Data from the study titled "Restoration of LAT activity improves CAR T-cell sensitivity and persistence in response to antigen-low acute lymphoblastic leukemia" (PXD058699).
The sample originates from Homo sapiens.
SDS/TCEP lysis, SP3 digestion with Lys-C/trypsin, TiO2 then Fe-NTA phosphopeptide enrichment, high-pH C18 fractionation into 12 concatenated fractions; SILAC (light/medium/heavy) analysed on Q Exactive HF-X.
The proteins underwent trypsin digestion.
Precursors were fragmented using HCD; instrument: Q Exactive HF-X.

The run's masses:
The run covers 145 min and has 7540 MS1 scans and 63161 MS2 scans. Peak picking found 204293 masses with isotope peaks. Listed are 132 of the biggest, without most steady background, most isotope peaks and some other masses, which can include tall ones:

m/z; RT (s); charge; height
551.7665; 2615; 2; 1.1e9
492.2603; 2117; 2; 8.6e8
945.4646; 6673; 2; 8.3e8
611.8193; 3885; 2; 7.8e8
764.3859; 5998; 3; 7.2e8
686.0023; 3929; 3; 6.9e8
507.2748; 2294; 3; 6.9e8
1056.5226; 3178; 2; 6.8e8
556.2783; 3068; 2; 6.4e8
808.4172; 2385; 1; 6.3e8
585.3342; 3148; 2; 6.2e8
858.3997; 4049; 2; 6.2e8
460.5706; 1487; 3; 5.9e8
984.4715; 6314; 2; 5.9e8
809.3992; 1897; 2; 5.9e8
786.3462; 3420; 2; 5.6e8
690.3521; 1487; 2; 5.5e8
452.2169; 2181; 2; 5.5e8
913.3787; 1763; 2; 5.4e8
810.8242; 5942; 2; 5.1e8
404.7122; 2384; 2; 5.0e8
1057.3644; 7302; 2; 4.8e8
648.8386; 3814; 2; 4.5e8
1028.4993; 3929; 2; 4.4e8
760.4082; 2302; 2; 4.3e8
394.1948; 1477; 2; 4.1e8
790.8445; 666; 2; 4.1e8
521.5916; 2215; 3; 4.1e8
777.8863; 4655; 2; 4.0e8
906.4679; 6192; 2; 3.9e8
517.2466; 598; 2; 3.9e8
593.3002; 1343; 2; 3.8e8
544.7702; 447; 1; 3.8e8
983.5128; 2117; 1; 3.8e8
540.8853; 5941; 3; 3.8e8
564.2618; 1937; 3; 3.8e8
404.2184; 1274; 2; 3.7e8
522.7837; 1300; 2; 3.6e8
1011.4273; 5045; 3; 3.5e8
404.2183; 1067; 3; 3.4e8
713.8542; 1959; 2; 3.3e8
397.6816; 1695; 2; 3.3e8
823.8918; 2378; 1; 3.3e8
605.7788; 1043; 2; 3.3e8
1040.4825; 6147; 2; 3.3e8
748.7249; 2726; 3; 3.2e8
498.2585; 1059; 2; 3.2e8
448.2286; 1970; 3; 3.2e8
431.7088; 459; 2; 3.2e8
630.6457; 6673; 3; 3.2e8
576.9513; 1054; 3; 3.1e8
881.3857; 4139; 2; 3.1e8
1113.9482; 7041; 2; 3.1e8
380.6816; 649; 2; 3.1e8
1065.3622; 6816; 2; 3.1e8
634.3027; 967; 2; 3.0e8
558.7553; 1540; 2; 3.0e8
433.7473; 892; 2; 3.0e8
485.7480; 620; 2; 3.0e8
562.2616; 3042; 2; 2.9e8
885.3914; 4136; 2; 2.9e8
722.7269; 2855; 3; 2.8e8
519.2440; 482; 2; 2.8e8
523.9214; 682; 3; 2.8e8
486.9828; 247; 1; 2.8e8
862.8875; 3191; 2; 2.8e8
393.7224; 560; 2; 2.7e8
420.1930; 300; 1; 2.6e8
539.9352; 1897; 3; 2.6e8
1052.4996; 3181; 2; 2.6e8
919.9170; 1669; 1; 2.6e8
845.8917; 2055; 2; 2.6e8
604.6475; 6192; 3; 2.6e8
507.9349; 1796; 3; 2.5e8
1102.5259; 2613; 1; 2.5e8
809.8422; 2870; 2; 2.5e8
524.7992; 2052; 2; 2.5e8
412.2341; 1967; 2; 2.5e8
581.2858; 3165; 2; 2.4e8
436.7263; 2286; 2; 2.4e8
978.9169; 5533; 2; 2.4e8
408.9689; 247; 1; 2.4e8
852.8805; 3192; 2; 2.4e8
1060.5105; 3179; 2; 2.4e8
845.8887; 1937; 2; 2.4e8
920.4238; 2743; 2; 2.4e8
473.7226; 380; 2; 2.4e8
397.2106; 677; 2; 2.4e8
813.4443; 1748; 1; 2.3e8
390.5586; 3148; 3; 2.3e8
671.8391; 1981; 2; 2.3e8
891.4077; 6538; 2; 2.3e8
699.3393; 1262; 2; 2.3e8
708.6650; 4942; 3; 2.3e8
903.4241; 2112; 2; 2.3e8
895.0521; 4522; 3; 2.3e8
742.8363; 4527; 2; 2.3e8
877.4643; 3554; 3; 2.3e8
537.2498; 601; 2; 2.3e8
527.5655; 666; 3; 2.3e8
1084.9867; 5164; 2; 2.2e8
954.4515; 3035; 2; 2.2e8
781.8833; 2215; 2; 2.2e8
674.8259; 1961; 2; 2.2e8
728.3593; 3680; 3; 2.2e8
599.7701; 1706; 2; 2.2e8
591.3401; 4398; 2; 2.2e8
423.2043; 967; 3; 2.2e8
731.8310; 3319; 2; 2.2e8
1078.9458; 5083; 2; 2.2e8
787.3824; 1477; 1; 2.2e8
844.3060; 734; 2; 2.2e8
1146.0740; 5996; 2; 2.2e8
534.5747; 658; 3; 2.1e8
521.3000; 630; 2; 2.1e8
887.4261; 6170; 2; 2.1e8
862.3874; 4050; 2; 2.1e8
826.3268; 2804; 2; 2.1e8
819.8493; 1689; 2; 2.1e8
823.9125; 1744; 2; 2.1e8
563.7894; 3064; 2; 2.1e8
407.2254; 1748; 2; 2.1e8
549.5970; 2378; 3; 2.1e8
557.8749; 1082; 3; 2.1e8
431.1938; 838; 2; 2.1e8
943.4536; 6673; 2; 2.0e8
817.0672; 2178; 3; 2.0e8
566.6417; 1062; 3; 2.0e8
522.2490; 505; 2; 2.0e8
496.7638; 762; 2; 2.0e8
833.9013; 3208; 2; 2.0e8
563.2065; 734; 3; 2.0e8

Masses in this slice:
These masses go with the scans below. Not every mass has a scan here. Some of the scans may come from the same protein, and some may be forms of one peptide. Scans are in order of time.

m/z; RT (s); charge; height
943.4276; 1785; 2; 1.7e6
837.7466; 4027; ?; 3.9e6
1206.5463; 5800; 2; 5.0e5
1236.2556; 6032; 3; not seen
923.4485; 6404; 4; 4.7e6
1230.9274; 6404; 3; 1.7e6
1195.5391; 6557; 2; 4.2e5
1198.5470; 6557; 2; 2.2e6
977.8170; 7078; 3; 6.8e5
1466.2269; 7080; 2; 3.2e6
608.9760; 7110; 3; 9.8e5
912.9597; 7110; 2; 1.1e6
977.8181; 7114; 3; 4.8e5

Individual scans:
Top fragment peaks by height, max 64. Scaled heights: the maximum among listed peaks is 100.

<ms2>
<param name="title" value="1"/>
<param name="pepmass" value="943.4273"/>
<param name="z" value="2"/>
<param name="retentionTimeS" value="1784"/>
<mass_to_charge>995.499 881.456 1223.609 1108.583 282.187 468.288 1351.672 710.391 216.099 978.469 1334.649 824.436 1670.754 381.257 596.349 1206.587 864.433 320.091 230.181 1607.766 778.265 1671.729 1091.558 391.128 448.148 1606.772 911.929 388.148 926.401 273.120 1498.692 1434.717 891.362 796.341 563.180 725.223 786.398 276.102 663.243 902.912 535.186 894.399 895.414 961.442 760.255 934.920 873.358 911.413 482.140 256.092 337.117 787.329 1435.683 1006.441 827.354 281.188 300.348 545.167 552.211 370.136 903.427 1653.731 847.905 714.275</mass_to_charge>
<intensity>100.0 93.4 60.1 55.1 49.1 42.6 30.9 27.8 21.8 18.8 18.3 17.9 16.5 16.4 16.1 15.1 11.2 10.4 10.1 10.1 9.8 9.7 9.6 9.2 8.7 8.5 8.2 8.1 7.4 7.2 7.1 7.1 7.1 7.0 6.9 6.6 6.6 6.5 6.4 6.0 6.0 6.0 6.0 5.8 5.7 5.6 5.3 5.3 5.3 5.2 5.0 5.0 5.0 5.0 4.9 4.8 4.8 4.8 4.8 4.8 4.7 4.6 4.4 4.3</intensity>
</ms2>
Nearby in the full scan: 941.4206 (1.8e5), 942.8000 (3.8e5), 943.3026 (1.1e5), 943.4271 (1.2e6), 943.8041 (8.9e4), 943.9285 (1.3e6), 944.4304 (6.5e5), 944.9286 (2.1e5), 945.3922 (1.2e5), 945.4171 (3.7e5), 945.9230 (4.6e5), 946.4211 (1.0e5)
Peak labels: 216.099 = b2 | 256.092 = b3-NH3 | 273.120 = b3 | 276.102 = int M[Oxidation]Q | 282.187 = y2 | 320.091 = int GDM[Oxidation] | 370.136 = b4-H2O | 381.257 = y3 | 388.148 = b4 | 391.128 = int DM[Oxidation]Q | 448.148 = int QGDM[Oxidation] | 468.288 = y4 | 535.186 = b5 | 596.349 = y5 | 663.243 = b6 | 710.391 = y6 | 714.275 = b7-CH4SO | 760.255 = b7-H2O | 778.265 = b7 | 824.436 = y7 | 827.354 = b8-CH4SO | 864.433 = y8-NH3 | 881.456 = y8 | 891.362 = b8 | 934.920 = precursor-NH3^2+ | 978.469 = y9-NH3 | 995.499 = y9 | 1091.558 = y10-NH3 | 1108.583 = y10 | 1206.587 = y11-NH3 | 1223.609 = y11 | 1334.649 = y12-NH3 | 1351.672 = y12 | 1434.717 = y13-CH4SO | 1653.731 = y15-NH3 | 1670.754 = y15
Match: SQGDM[Oxidation]QDLNGNNQSVTR[Label:13C(6)]
Certainty: almost certain
Other contenders: none
Source protein: Signal transducer and activator of transcription 3 (STAT3, P40763)

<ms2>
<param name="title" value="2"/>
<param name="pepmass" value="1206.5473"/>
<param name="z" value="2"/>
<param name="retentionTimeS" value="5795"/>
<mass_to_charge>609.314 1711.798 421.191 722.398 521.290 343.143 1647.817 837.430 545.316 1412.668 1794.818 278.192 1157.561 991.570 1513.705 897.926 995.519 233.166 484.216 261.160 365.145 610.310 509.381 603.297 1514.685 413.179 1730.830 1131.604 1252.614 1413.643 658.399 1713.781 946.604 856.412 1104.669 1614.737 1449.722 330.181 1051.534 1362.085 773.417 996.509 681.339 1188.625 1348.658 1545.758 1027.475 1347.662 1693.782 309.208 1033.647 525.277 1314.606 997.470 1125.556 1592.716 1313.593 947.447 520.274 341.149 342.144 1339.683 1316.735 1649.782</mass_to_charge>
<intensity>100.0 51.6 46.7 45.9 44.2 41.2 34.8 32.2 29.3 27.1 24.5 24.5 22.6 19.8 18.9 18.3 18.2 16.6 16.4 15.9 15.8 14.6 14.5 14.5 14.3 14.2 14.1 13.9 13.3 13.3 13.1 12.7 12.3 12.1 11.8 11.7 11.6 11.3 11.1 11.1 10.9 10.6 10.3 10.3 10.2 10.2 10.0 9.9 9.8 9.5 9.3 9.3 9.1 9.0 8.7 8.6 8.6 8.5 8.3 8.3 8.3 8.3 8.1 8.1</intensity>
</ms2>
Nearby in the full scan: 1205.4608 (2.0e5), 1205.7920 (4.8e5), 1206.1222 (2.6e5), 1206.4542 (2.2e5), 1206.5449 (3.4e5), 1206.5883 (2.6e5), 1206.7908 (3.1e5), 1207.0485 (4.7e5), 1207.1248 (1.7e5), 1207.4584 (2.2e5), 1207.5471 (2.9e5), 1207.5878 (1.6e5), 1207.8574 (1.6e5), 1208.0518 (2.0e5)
Peak labels: 233.166 = a2 | 261.160 = b2 | 278.192 = y2 | 421.191 = b3 | 545.316 = y5-CH4SO | 603.297 = b5-H3PO4 | 609.314 = y5 | 658.399 = y6-CH4SO | 722.398 = y6 | 837.430 = y7 | 856.412 = y15^2+ | 897.926 = y16-H3PO4^2+ | 947.447 = y17-H3PO4^2+ | 1027.475 = y18-H3PO4^2+ | 1051.534 = y9 | 1157.561 = precursor-H3PO4^2+ | 1188.625 = y11-CH4SO | 1252.614 = y11 | 1348.658 = y12-CH4SO | 1412.668 = y12 | 1513.705 = y13 | 1592.716 = b14-H3PO4 | 1614.737 = y14 | 1647.817 = y15-CH4SO | 1693.782 = y15-H2O | 1711.798 = y15 | 1794.818 = y16-H3PO4
Match: FIC[Carbamidomethyl]VT[Phospho]PTTC[Carbamidomethyl]SNTIDLPM[Oxidation]SPR[Label:13C(6)]
Certainty: almost certain
Other contenders: none
Source protein: Signal transducer and activator of transcription 3 (STAT3, P40763)

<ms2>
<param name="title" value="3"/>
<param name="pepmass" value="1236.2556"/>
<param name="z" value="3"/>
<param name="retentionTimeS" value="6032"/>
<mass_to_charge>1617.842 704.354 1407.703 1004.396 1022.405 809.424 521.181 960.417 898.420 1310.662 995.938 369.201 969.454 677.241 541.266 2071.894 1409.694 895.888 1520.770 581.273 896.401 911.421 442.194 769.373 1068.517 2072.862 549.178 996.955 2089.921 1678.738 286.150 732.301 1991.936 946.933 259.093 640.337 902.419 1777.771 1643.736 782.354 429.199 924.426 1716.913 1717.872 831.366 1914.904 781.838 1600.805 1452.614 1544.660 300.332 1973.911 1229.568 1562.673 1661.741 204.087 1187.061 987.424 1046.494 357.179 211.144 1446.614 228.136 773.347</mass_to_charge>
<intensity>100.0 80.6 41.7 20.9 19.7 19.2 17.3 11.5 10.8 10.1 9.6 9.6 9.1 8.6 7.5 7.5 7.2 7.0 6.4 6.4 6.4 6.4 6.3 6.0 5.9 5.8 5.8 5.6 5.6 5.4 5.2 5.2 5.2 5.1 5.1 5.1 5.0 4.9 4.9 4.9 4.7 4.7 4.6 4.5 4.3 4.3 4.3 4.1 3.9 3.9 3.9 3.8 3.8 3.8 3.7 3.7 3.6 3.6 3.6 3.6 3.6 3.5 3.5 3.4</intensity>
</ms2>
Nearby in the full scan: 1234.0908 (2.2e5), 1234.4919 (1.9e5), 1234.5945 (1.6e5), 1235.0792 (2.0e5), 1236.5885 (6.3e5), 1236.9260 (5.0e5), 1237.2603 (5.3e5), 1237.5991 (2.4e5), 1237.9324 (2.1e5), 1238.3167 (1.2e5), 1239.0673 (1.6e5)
Peak labels: 211.144 = int PL | 228.136 = int QV | 259.093 = int EE | 286.150 = b2 | 357.179 = int EQV | 369.201 = y3 | 429.199 = int VEEA | 442.194 = int PSEQ | 541.266 = int PSEQV | 581.273 = b5-H3PO4 | 640.337 = int PSEQVV | 704.354 = y13^2+ | 732.301 = b12^2+ | 781.838 = b13^2+ | 782.354 = y7-H2O | 809.424 = y15^2+ | 831.366 = b14^2+ | 895.888 = b15^2+ | 911.421 = b16-H3PO4^2+ | 924.426 = b8-H3PO4 | 946.933 = b17-H3PO4^2+ | 960.417 = b16^2+ | 987.424 = b17-NH3^2+ | 995.938 = b17^2+ | 1004.396 = b8-H2O | 1022.405 = b8 | 1068.517 = y10-NH3 | 1310.662 = y12 | 1407.703 = y13 | 1520.770 = y14 | 1544.660 = b13-H2O | 1562.673 = b13 | 1600.805 = y15-NH3 | 1617.842 = y15 | 1643.736 = b14-H2O | 1661.741 = b14 | 1716.913 = y16 | 1991.936 = b18-H3PO4 | 2071.894 = b18-H2O | 2072.862 = b18-NH3 | 2089.921 = b18
Match: ERPES[Phospho]PM[Oxidation]VPSEQVVEEAVPLPPQALTTSQDGHR
Certainty: highly likely
Other contenders: none
Source protein: FK506-binding protein 15 (FKBP15, Q5T1M5)

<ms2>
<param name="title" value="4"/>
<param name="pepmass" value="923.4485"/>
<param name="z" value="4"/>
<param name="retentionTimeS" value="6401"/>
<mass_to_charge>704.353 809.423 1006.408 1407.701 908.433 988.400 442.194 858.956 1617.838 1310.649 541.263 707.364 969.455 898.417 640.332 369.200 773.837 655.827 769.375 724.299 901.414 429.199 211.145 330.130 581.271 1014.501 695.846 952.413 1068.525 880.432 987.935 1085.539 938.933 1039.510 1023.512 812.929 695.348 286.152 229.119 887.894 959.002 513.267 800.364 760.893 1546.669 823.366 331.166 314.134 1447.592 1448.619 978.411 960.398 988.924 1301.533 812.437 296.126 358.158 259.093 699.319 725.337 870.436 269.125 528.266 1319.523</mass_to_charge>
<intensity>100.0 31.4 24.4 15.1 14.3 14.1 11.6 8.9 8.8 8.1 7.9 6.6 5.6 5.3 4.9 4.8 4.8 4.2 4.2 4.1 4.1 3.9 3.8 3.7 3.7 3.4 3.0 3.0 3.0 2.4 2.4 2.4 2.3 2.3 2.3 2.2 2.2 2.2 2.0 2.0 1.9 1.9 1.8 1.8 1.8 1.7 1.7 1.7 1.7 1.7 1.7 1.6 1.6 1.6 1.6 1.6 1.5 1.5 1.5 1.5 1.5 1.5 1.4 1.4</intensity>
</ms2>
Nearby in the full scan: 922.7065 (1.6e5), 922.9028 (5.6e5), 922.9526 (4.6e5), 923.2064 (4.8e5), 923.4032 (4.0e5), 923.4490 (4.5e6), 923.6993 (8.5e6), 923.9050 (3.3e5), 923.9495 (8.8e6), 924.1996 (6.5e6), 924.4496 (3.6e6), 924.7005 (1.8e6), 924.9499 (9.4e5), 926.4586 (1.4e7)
Relative to scan 3, this peptide measures about 15.98 Da lighter. The peaks in common include scan 3's b2, y3, y12, y13, y13^2+, y15 and y15^2+. Moved by the same mass, divided by the ion's charge: that scan's b8 to 1006.408, b12^2+ to 724.299, b13 to 1546.669, b13^2+ to 773.837, b14^2+ to 823.366.
Peak labels: 211.145 = int PL | 229.119 = int VE | 259.093 = int EE | 269.125 = b2-NH3 | 286.152 = b2 | 296.126 = int PSE-H2O | 314.134 = int PSE | 330.130 = int EEA | 369.200 = y3 | 429.199 = int VEEA | 442.194 = int PSEQ | 541.263 = int PSEQV | 581.271 = b5-H3PO4 | 640.332 = int PSEQVV | 655.827 = y12^2+ | 695.348 = y13-H2O^2+ | 695.846 = y13-NH3^2+ | 699.319 = y6 | 704.353 = y13^2+ | 724.299 = b12^2+ | 760.893 = y14^2+ | 773.837 = b13^2+ | 800.364 = y7 | 809.423 = y15^2+ | 823.366 = b14^2+ | 858.956 = y16^2+ | 887.894 = b15^2+ | 901.414 = y8 | 908.433 = b8-H3PO4 | 938.933 = b17-H3PO4^2+ | 952.413 = b16^2+ | 959.002 = y18^2+ | 978.411 = a8 | 987.935 = b17^2+ | 988.400 = b8-H2O | 1006.408 = b8 | 1014.501 = y9 | 1023.512 = y19^2+ | 1085.539 = y10 | 1301.533 = b11-H2O | 1310.649 = y12 | 1407.701 = y13 | 1447.592 = b12 | 1546.669 = b13 | 1617.838 = y15
Match: ERPES[Phospho]PMVPSEQVVEEAVPLPPQALTTSQDGHR
Certainty: almost certain
Other contenders: none
Source protein: FK506-binding protein 15 (FKBP15, Q5T1M5)

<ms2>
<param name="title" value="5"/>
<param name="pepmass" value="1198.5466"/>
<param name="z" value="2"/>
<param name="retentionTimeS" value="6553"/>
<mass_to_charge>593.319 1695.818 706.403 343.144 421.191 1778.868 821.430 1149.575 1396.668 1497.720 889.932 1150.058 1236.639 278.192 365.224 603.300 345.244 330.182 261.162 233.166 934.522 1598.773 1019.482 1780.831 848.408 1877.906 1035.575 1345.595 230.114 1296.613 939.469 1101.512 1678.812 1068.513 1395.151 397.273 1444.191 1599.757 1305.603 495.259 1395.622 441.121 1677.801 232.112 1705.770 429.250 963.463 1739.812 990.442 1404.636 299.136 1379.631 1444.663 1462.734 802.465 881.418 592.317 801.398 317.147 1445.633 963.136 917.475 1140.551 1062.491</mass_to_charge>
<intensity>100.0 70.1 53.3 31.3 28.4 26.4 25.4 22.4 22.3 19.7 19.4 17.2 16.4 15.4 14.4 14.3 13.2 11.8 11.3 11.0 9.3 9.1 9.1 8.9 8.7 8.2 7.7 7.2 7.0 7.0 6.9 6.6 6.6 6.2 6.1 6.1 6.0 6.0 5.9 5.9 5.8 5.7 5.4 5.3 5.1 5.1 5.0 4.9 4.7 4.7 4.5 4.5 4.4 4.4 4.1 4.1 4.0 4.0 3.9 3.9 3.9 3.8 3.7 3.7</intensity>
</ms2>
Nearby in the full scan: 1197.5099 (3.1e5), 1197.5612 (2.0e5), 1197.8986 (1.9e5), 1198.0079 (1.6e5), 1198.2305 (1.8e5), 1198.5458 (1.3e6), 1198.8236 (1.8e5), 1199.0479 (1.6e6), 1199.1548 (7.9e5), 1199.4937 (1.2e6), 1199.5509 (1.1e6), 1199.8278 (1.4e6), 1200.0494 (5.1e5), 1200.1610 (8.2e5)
Compared with scan 2, the neutral mass is about 16.00 Da lighter. The peaks in common include scan 2's b2, b3 and y2. Shifted by that mass: that scan's y5 to 593.319, y6 to 706.403, y7 to 821.430, y11 to 1236.639, y12 to 1396.668.
Peak labels: 233.166 = a2 | 261.162 = b2 | 278.192 = y2 | 365.224 = y3 | 421.191 = b3 | 441.121 = int C[Carbamidomethyl]VT[Phospho] | 593.319 = y5 | 603.300 = b5-H3PO4 | 706.403 = y6 | 801.398 = b7-H3PO4 | 821.430 = y7 | 848.408 = y15^2+ | 889.932 = y16-H3PO4^2+ | 934.522 = y8 | 939.469 = y17-H3PO4^2+ | 1019.482 = y18-H3PO4^2+ | 1236.639 = y11 | 1379.631 = y12-NH3 | 1396.668 = y12 | 1497.720 = y13 | 1598.773 = y14 | 1677.801 = y15-H2O | 1678.812 = y15-H2O 13C | 1695.818 = y15 | 1778.868 = y16-H3PO4
Match: FIC[Carbamidomethyl]VT[Phospho]PTTC[Carbamidomethyl]SNTIDLPMSPR[Label:13C(6)]
Certainty: almost certain
Other contenders: none
Source protein: Signal transducer and activator of transcription 3 (STAT3, P40763)

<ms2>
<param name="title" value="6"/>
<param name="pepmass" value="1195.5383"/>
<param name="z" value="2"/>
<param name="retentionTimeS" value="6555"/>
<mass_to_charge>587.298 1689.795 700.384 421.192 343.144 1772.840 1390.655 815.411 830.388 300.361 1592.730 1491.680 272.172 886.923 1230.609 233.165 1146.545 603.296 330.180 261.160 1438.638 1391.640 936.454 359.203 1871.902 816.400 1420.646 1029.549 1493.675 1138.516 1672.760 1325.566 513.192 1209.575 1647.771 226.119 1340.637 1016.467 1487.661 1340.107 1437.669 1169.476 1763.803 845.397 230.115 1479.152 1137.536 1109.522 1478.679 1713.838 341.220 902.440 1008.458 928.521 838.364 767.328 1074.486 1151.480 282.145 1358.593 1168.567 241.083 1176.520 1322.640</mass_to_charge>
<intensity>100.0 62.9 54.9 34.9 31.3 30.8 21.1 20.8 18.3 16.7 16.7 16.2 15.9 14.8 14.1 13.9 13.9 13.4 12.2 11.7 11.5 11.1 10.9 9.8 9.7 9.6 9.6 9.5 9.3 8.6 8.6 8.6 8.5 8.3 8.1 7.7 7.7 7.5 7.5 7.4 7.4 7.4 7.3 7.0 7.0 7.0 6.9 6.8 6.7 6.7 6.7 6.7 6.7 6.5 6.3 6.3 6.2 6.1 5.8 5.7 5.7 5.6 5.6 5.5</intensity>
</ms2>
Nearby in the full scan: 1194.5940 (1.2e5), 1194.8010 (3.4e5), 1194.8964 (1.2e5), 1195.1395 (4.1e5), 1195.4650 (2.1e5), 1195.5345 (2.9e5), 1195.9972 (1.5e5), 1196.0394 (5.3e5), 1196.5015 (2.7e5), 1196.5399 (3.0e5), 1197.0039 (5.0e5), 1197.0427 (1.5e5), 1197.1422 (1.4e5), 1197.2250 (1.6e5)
Relative to scan 5, the neutral mass is about 6.02 Da lighter. Shared peaks include scan 5's b2 and b3. Moved by the same mass: that scan's y2 to 272.172, y3 to 359.203, y5 to 587.298, y6 to 700.384, y7 to 815.411.
Peak labels: 233.165 = a2 | 261.160 = b2 | 272.172 = y2 | 359.203 = y3 | 421.192 = b3 | 587.298 = y5 | 603.296 = b5-H3PO4 | 700.384 = y6 | 815.411 = y7 | 845.397 = y15^2+ | 886.923 = y16-H3PO4^2+ | 902.440 = b8-H3PO4 | 936.454 = y17-H3PO4^2+ | 1016.467 = y18-H3PO4^2+ | 1029.549 = y9 | 1146.545 = precursor-H3PO4^2+ | 1230.609 = y11 | 1390.655 = y12 | 1491.680 = y13 | 1592.730 = y14 | 1672.760 = y15-NH3 | 1689.795 = y15 | 1772.840 = y16-H3PO4 | 1871.902 = y17-H3PO4
Match: FIC[Carbamidomethyl]VT[Phospho]PTTC[Carbamidomethyl]SNTIDLPMSPR
Certainty: almost certain
Other contenders: none
Source protein: Signal transducer and activator of transcription 3 (STAT3, P40763)

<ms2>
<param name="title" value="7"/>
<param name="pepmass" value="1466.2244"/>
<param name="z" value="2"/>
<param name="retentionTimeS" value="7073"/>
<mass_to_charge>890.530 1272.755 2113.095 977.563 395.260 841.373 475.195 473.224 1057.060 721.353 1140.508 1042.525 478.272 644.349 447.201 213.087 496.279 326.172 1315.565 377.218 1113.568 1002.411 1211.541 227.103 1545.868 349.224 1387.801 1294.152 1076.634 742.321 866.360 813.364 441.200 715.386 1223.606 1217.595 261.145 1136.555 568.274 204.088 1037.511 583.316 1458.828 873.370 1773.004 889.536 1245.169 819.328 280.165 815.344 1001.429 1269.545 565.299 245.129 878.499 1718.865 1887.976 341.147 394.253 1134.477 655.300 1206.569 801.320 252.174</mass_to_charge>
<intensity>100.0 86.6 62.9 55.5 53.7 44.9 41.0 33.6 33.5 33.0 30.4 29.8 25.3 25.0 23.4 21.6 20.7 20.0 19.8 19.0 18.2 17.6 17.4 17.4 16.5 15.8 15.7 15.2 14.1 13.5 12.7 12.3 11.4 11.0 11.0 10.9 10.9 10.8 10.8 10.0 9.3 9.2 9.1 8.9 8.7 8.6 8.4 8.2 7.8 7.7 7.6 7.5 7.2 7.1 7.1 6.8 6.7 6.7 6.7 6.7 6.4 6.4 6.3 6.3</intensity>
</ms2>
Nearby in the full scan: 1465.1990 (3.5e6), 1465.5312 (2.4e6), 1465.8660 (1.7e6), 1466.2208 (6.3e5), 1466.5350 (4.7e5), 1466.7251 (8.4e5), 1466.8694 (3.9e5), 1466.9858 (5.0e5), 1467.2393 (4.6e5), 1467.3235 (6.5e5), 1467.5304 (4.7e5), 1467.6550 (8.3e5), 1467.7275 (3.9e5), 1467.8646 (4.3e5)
Peak labels: 213.087 = int DP | 245.129 = int PF | 341.147 = int PGAD | 395.260 = y3 | 475.195 = int PS[Phospho]PI | 496.279 = int PPTSI | 568.274 = int PGADNL | 721.353 = b8-H3PO4 | 801.320 = b8-H2O | 819.328 = b8 | 890.530 = y8 | 977.563 = y9 | 1057.060 = y21^2+ | 1076.634 = y10 | 1245.169 = y25-H3PO4^2+ | 1272.755 = y12 | 1294.152 = y25^2+ | 1387.801 = y13 | 1458.828 = y14 | 1545.868 = y15 | 1773.004 = y17 | 1887.976 = y18 | 2113.095 = y21
Match: DSAAPS[Phospho]PIPGADNLSADPVVSPPTSIPFK[Label:2H(4)]
Certainty: highly likely
Other contenders: none
Source protein: FK506-binding protein 15 (FKBP15, Q5T1M5)

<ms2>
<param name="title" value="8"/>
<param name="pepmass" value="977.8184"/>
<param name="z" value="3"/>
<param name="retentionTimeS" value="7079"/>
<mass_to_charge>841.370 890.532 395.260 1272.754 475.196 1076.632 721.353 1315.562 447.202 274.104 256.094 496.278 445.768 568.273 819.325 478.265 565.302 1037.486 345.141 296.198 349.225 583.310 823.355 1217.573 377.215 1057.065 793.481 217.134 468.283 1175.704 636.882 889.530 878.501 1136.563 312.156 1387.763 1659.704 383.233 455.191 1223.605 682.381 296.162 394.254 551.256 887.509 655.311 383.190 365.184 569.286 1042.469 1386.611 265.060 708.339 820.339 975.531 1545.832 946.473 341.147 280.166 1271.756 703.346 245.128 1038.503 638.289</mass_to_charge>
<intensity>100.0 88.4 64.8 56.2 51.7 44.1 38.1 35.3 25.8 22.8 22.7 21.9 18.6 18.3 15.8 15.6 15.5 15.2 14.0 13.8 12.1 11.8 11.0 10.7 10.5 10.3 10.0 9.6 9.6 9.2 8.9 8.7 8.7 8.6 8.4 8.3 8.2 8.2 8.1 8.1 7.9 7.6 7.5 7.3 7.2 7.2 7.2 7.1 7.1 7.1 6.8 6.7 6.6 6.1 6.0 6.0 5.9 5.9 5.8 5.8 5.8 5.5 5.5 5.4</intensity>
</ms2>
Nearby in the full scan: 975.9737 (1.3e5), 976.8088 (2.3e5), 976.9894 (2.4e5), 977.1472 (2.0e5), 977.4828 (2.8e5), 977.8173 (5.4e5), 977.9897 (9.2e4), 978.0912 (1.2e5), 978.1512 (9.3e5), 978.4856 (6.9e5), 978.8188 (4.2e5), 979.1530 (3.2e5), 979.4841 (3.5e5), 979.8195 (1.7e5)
Same neutral mass as scan 7, at another charge and at about the same time. The peaks in common include scan 7's b8, y3, y8, y10, y12 and y21^2+.
Peak labels: 217.134 = int PF-CO | 245.128 = int PF | 256.094 = b3-H2O | 265.060 = int PS[Phospho] | 274.104 = b3 | 296.162 = int PPT | 296.198 = int PVV | 312.156 = int DPV | 341.147 = int PGAD | 345.141 = b4 | 383.233 = int PVVS | 395.260 = y3 | 445.768 = y8^2+ | 455.191 = int PGADN | 475.196 = int PS[Phospho]PI | 496.278 = int PPTSI | 568.273 = int PGADNL | 636.882 = y12^2+ | 721.353 = b8-H3PO4 | 793.481 = y7 | 819.325 = b8 | 890.532 = y8 | 946.473 = b11-H3PO4 | 1057.065 = y21^2+ | 1076.632 = y10 | 1175.704 = y11 | 1272.754 = y12 | 1386.611 = b14 | 1387.763 = y13 | 1545.832 = y15 | 1659.704 = b17
Match: DSAAPS[Phospho]PIPGADNLSADPVVSPPTSIPFK[Label:2H(4)]
Certainty: highly likely
Other contenders: none
Source protein: FK506-binding protein 15 (FKBP15, Q5T1M5)

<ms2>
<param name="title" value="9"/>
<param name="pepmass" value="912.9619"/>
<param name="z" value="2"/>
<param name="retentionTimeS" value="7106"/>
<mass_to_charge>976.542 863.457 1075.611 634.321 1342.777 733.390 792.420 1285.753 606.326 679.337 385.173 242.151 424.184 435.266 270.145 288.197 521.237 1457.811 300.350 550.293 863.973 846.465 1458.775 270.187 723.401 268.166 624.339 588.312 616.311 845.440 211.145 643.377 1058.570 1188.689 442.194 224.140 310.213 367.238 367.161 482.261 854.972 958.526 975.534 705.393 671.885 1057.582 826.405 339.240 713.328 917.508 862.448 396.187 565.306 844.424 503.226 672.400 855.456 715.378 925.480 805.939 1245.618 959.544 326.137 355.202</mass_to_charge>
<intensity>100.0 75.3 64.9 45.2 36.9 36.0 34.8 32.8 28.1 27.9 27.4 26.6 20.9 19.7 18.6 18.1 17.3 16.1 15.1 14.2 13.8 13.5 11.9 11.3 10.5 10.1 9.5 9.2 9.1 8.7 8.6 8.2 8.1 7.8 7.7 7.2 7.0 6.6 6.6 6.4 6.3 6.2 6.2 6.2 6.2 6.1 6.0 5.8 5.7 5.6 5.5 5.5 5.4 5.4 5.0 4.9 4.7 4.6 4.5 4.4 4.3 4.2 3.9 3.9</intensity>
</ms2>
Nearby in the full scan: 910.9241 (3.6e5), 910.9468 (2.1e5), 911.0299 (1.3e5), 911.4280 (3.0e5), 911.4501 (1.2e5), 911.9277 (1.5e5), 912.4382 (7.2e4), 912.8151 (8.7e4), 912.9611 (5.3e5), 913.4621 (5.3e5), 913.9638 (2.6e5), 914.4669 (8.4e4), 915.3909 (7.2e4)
Peak labels: 211.145 = int PI | 268.166 = int GPI | 270.145 = b3-H3PO4 | 270.187 = y2-H2O | 288.197 = y2 | 310.213 = int PIV | 385.173 = b4-H3PO4 | 435.266 = y3 | 442.194 = b5-H3PO4 | 550.293 = y4 | 643.377 = y11^2+ | 671.885 = y12^2+ | 679.337 = y5 | 792.420 = y6 | 845.440 = y7-H2O | 863.457 = y7 | 863.973 = precursor-H3PO4^2+ | 958.526 = y8-H2O | 976.542 = y8 | 1075.611 = y9 | 1188.689 = y10 | 1285.753 = y11 | 1342.777 = y12
Match: S[Phospho]SLDGPIVLAIEDFHK[Label:2H(4)]
Certainty: about even
Other contenders: SS[Phospho]LDGPIVLAIEDFHK[Label:2H(4)], about even
Source protein: Cytoplasmic FMR1-interacting protein 2 (CYFIP2, Q96F07)

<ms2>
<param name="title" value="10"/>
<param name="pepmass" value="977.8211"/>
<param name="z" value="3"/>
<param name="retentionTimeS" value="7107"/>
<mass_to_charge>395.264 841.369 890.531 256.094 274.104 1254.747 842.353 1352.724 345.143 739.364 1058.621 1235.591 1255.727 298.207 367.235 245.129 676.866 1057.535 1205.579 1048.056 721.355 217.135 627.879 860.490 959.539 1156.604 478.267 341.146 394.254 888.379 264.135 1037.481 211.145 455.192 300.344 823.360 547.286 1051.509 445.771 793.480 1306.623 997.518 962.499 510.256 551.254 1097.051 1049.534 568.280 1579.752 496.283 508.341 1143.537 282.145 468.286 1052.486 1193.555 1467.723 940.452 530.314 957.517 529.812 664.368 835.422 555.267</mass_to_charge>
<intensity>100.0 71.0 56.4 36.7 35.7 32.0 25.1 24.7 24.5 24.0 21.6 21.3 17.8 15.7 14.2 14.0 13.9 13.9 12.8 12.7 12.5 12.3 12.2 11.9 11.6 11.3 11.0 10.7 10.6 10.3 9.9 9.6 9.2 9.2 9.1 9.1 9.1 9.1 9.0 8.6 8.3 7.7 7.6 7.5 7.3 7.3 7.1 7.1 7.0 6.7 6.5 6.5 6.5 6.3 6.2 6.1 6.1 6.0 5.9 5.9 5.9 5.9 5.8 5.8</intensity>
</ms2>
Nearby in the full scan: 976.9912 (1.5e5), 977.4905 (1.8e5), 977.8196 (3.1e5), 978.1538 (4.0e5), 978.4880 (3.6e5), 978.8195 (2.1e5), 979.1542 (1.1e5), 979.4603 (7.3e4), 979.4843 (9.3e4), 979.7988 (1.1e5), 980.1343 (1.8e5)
The same precursor as scan 8 and at about the same time. A modification may sit on another residue here, which would move the fragments between the two sites. The peaks in common include scan 8's b3, b4, y3, y7, y8 and y8^2+.
Peak labels: 211.145 = int PI | 217.135 = int PF-CO | 245.129 = int PF | 256.094 = b3-H2O | 264.135 = int PSP-H2O | 274.104 = b3 | 282.145 = int PSP | 298.207 = y2 | 341.146 = int PGAD | 345.143 = b4 | 395.264 = y3 | 445.771 = y8^2+ | 455.192 = int PGADN | 496.283 = int PPTSI | 508.341 = y4 | 529.812 = y10-H3PO4^2+ | 530.314 = y10-H3PO4^2+ 13C | 568.280 = int PGADNL | 627.879 = y12-H3PO4^2+ | 676.866 = y12^2+ | 721.355 = b8-H2O | 739.364 = b8 | 793.480 = y7 | 890.531 = y8 | 959.539 = y9-H3PO4 | 1048.056 = y21-H3PO4^2+ | 1057.535 = y9 | 1058.621 = y10-H3PO4 | 1097.051 = y21^2+ | 1156.604 = y10 | 1193.555 = b13 | 1254.747 = y12-H3PO4 | 1306.623 = b14 | 1352.724 = y12 | 1579.752 = b17
Match: DSAAPSPIPGADNLSADPVVS[Phospho]PPTSIPFK[Label:2H(4)]
Certainty: almost certain
Other contenders: none
Source protein: FK506-binding protein 15 (FKBP15, Q5T1M5)

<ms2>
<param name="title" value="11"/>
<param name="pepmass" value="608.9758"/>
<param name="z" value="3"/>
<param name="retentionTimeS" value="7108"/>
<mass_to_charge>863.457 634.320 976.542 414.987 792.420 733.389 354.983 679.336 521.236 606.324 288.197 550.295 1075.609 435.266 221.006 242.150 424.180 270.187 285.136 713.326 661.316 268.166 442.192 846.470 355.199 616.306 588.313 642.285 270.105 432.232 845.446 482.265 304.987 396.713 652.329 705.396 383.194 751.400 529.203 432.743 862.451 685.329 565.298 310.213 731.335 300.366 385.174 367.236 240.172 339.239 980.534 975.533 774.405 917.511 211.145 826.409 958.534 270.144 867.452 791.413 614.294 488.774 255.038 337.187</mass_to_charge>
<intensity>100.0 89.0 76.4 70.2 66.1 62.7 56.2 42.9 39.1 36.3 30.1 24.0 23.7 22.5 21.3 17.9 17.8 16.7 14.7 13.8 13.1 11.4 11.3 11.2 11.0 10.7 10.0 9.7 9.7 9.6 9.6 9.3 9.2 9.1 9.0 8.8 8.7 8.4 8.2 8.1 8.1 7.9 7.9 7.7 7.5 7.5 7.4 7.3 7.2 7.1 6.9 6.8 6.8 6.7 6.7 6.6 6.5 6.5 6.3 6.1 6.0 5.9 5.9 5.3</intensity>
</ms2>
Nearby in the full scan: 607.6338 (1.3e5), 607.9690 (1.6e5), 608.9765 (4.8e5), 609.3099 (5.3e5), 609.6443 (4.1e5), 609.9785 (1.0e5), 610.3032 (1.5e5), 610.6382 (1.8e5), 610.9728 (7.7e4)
Peak labels: 211.145 = int PI | 255.038 = b2 | 268.166 = int GPI | 270.144 = b3-H3PO4 | 270.187 = y2-H2O | 285.136 = int FH | 288.197 = y2 | 310.213 = int PIV | 367.236 = int GPIV | 383.194 = int LDGP | 385.174 = b4-H3PO4 | 396.713 = y6^2+ | 432.232 = y7^2+ | 435.266 = y3 | 442.192 = b5-H3PO4 | 488.774 = y8^2+ | 529.203 = int EDFH | 550.295 = y4 | 652.329 = b7-H3PO4 | 679.336 = y5 | 751.400 = b8-H3PO4 | 774.405 = y6-H2O | 792.420 = y6 | 845.446 = y7-H2O | 863.457 = y7 | 958.534 = y8-H2O | 976.542 = y8 | 1075.609 = y9
Match: SS[Phospho]LDGPIVLAIEDFHK[Label:2H(4)]
Certainty: more likely than not
Other contenders: S[Phospho]SLDGPIVLAIEDFHK[Label:2H(4)], less likely
Source protein: Cytoplasmic FMR1-interacting protein 2 (CYFIP2, Q96F07)

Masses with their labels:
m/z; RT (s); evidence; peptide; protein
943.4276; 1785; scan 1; SQGDM[Oxidation]QDLNGNNQSVTR[Label:13C(6)]; STAT3
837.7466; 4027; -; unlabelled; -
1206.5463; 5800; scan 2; FIC[Carbamidomethyl]VT[Phospho]PTTC[Carbamidomethyl]SNTIDLPM[Oxidation]SPR[Label:13C(6)]; STAT3
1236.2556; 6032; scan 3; ERPES[Phospho]PM[Oxidation]VPSEQVVEEAVPLPPQALTTSQDGHR; FKBP15
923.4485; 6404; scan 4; ERPES[Phospho]PMVPSEQVVEEAVPLPPQALTTSQDGHR; FKBP15
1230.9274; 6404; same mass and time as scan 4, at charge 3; ERPES[Phospho]PMVPSEQVVEEAVPLPPQALTTSQDGHR; FKBP15
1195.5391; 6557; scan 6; FIC[Carbamidomethyl]VT[Phospho]PTTC[Carbamidomethyl]SNTIDLPMSPR; STAT3
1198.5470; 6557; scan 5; FIC[Carbamidomethyl]VT[Phospho]PTTC[Carbamidomethyl]SNTIDLPMSPR[Label:13C(6)]; STAT3
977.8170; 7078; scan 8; DSAAPS[Phospho]PIPGADNLSADPVVSPPTSIPFK[Label:2H(4)]; FKBP15
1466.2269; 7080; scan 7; DSAAPS[Phospho]PIPGADNLSADPVVSPPTSIPFK[Label:2H(4)]; FKBP15
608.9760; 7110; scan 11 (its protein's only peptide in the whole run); SS[Phospho]LDGPIVLAIEDFHK[Label:2H(4)] (site uncertain); CYFIP2 (rests on one peptide)
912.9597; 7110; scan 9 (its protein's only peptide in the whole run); S[Phospho]SLDGPIVLAIEDFHK[Label:2H(4)] (site uncertain); CYFIP2 (rests on one peptide)
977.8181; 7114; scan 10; DSAAPSPIPGADNLSADPVVS[Phospho]PPTSIPFK[Label:2H(4)]; FKBP15

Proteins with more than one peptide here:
- Scans 1, 2, 5 and 6: 2 peptides of Signal transducer and activator of transcription 3 (STAT3, P40763). These scans cover residues 181-197 and 710-729 of its 770 residues.
- Scans 3, 4, 7, 8 and 10: 2 peptides of FK506-binding protein 15 (FKBP15, Q5T1M5). These scans cover residues 306-334 and 975-1007 of its 1219 residues.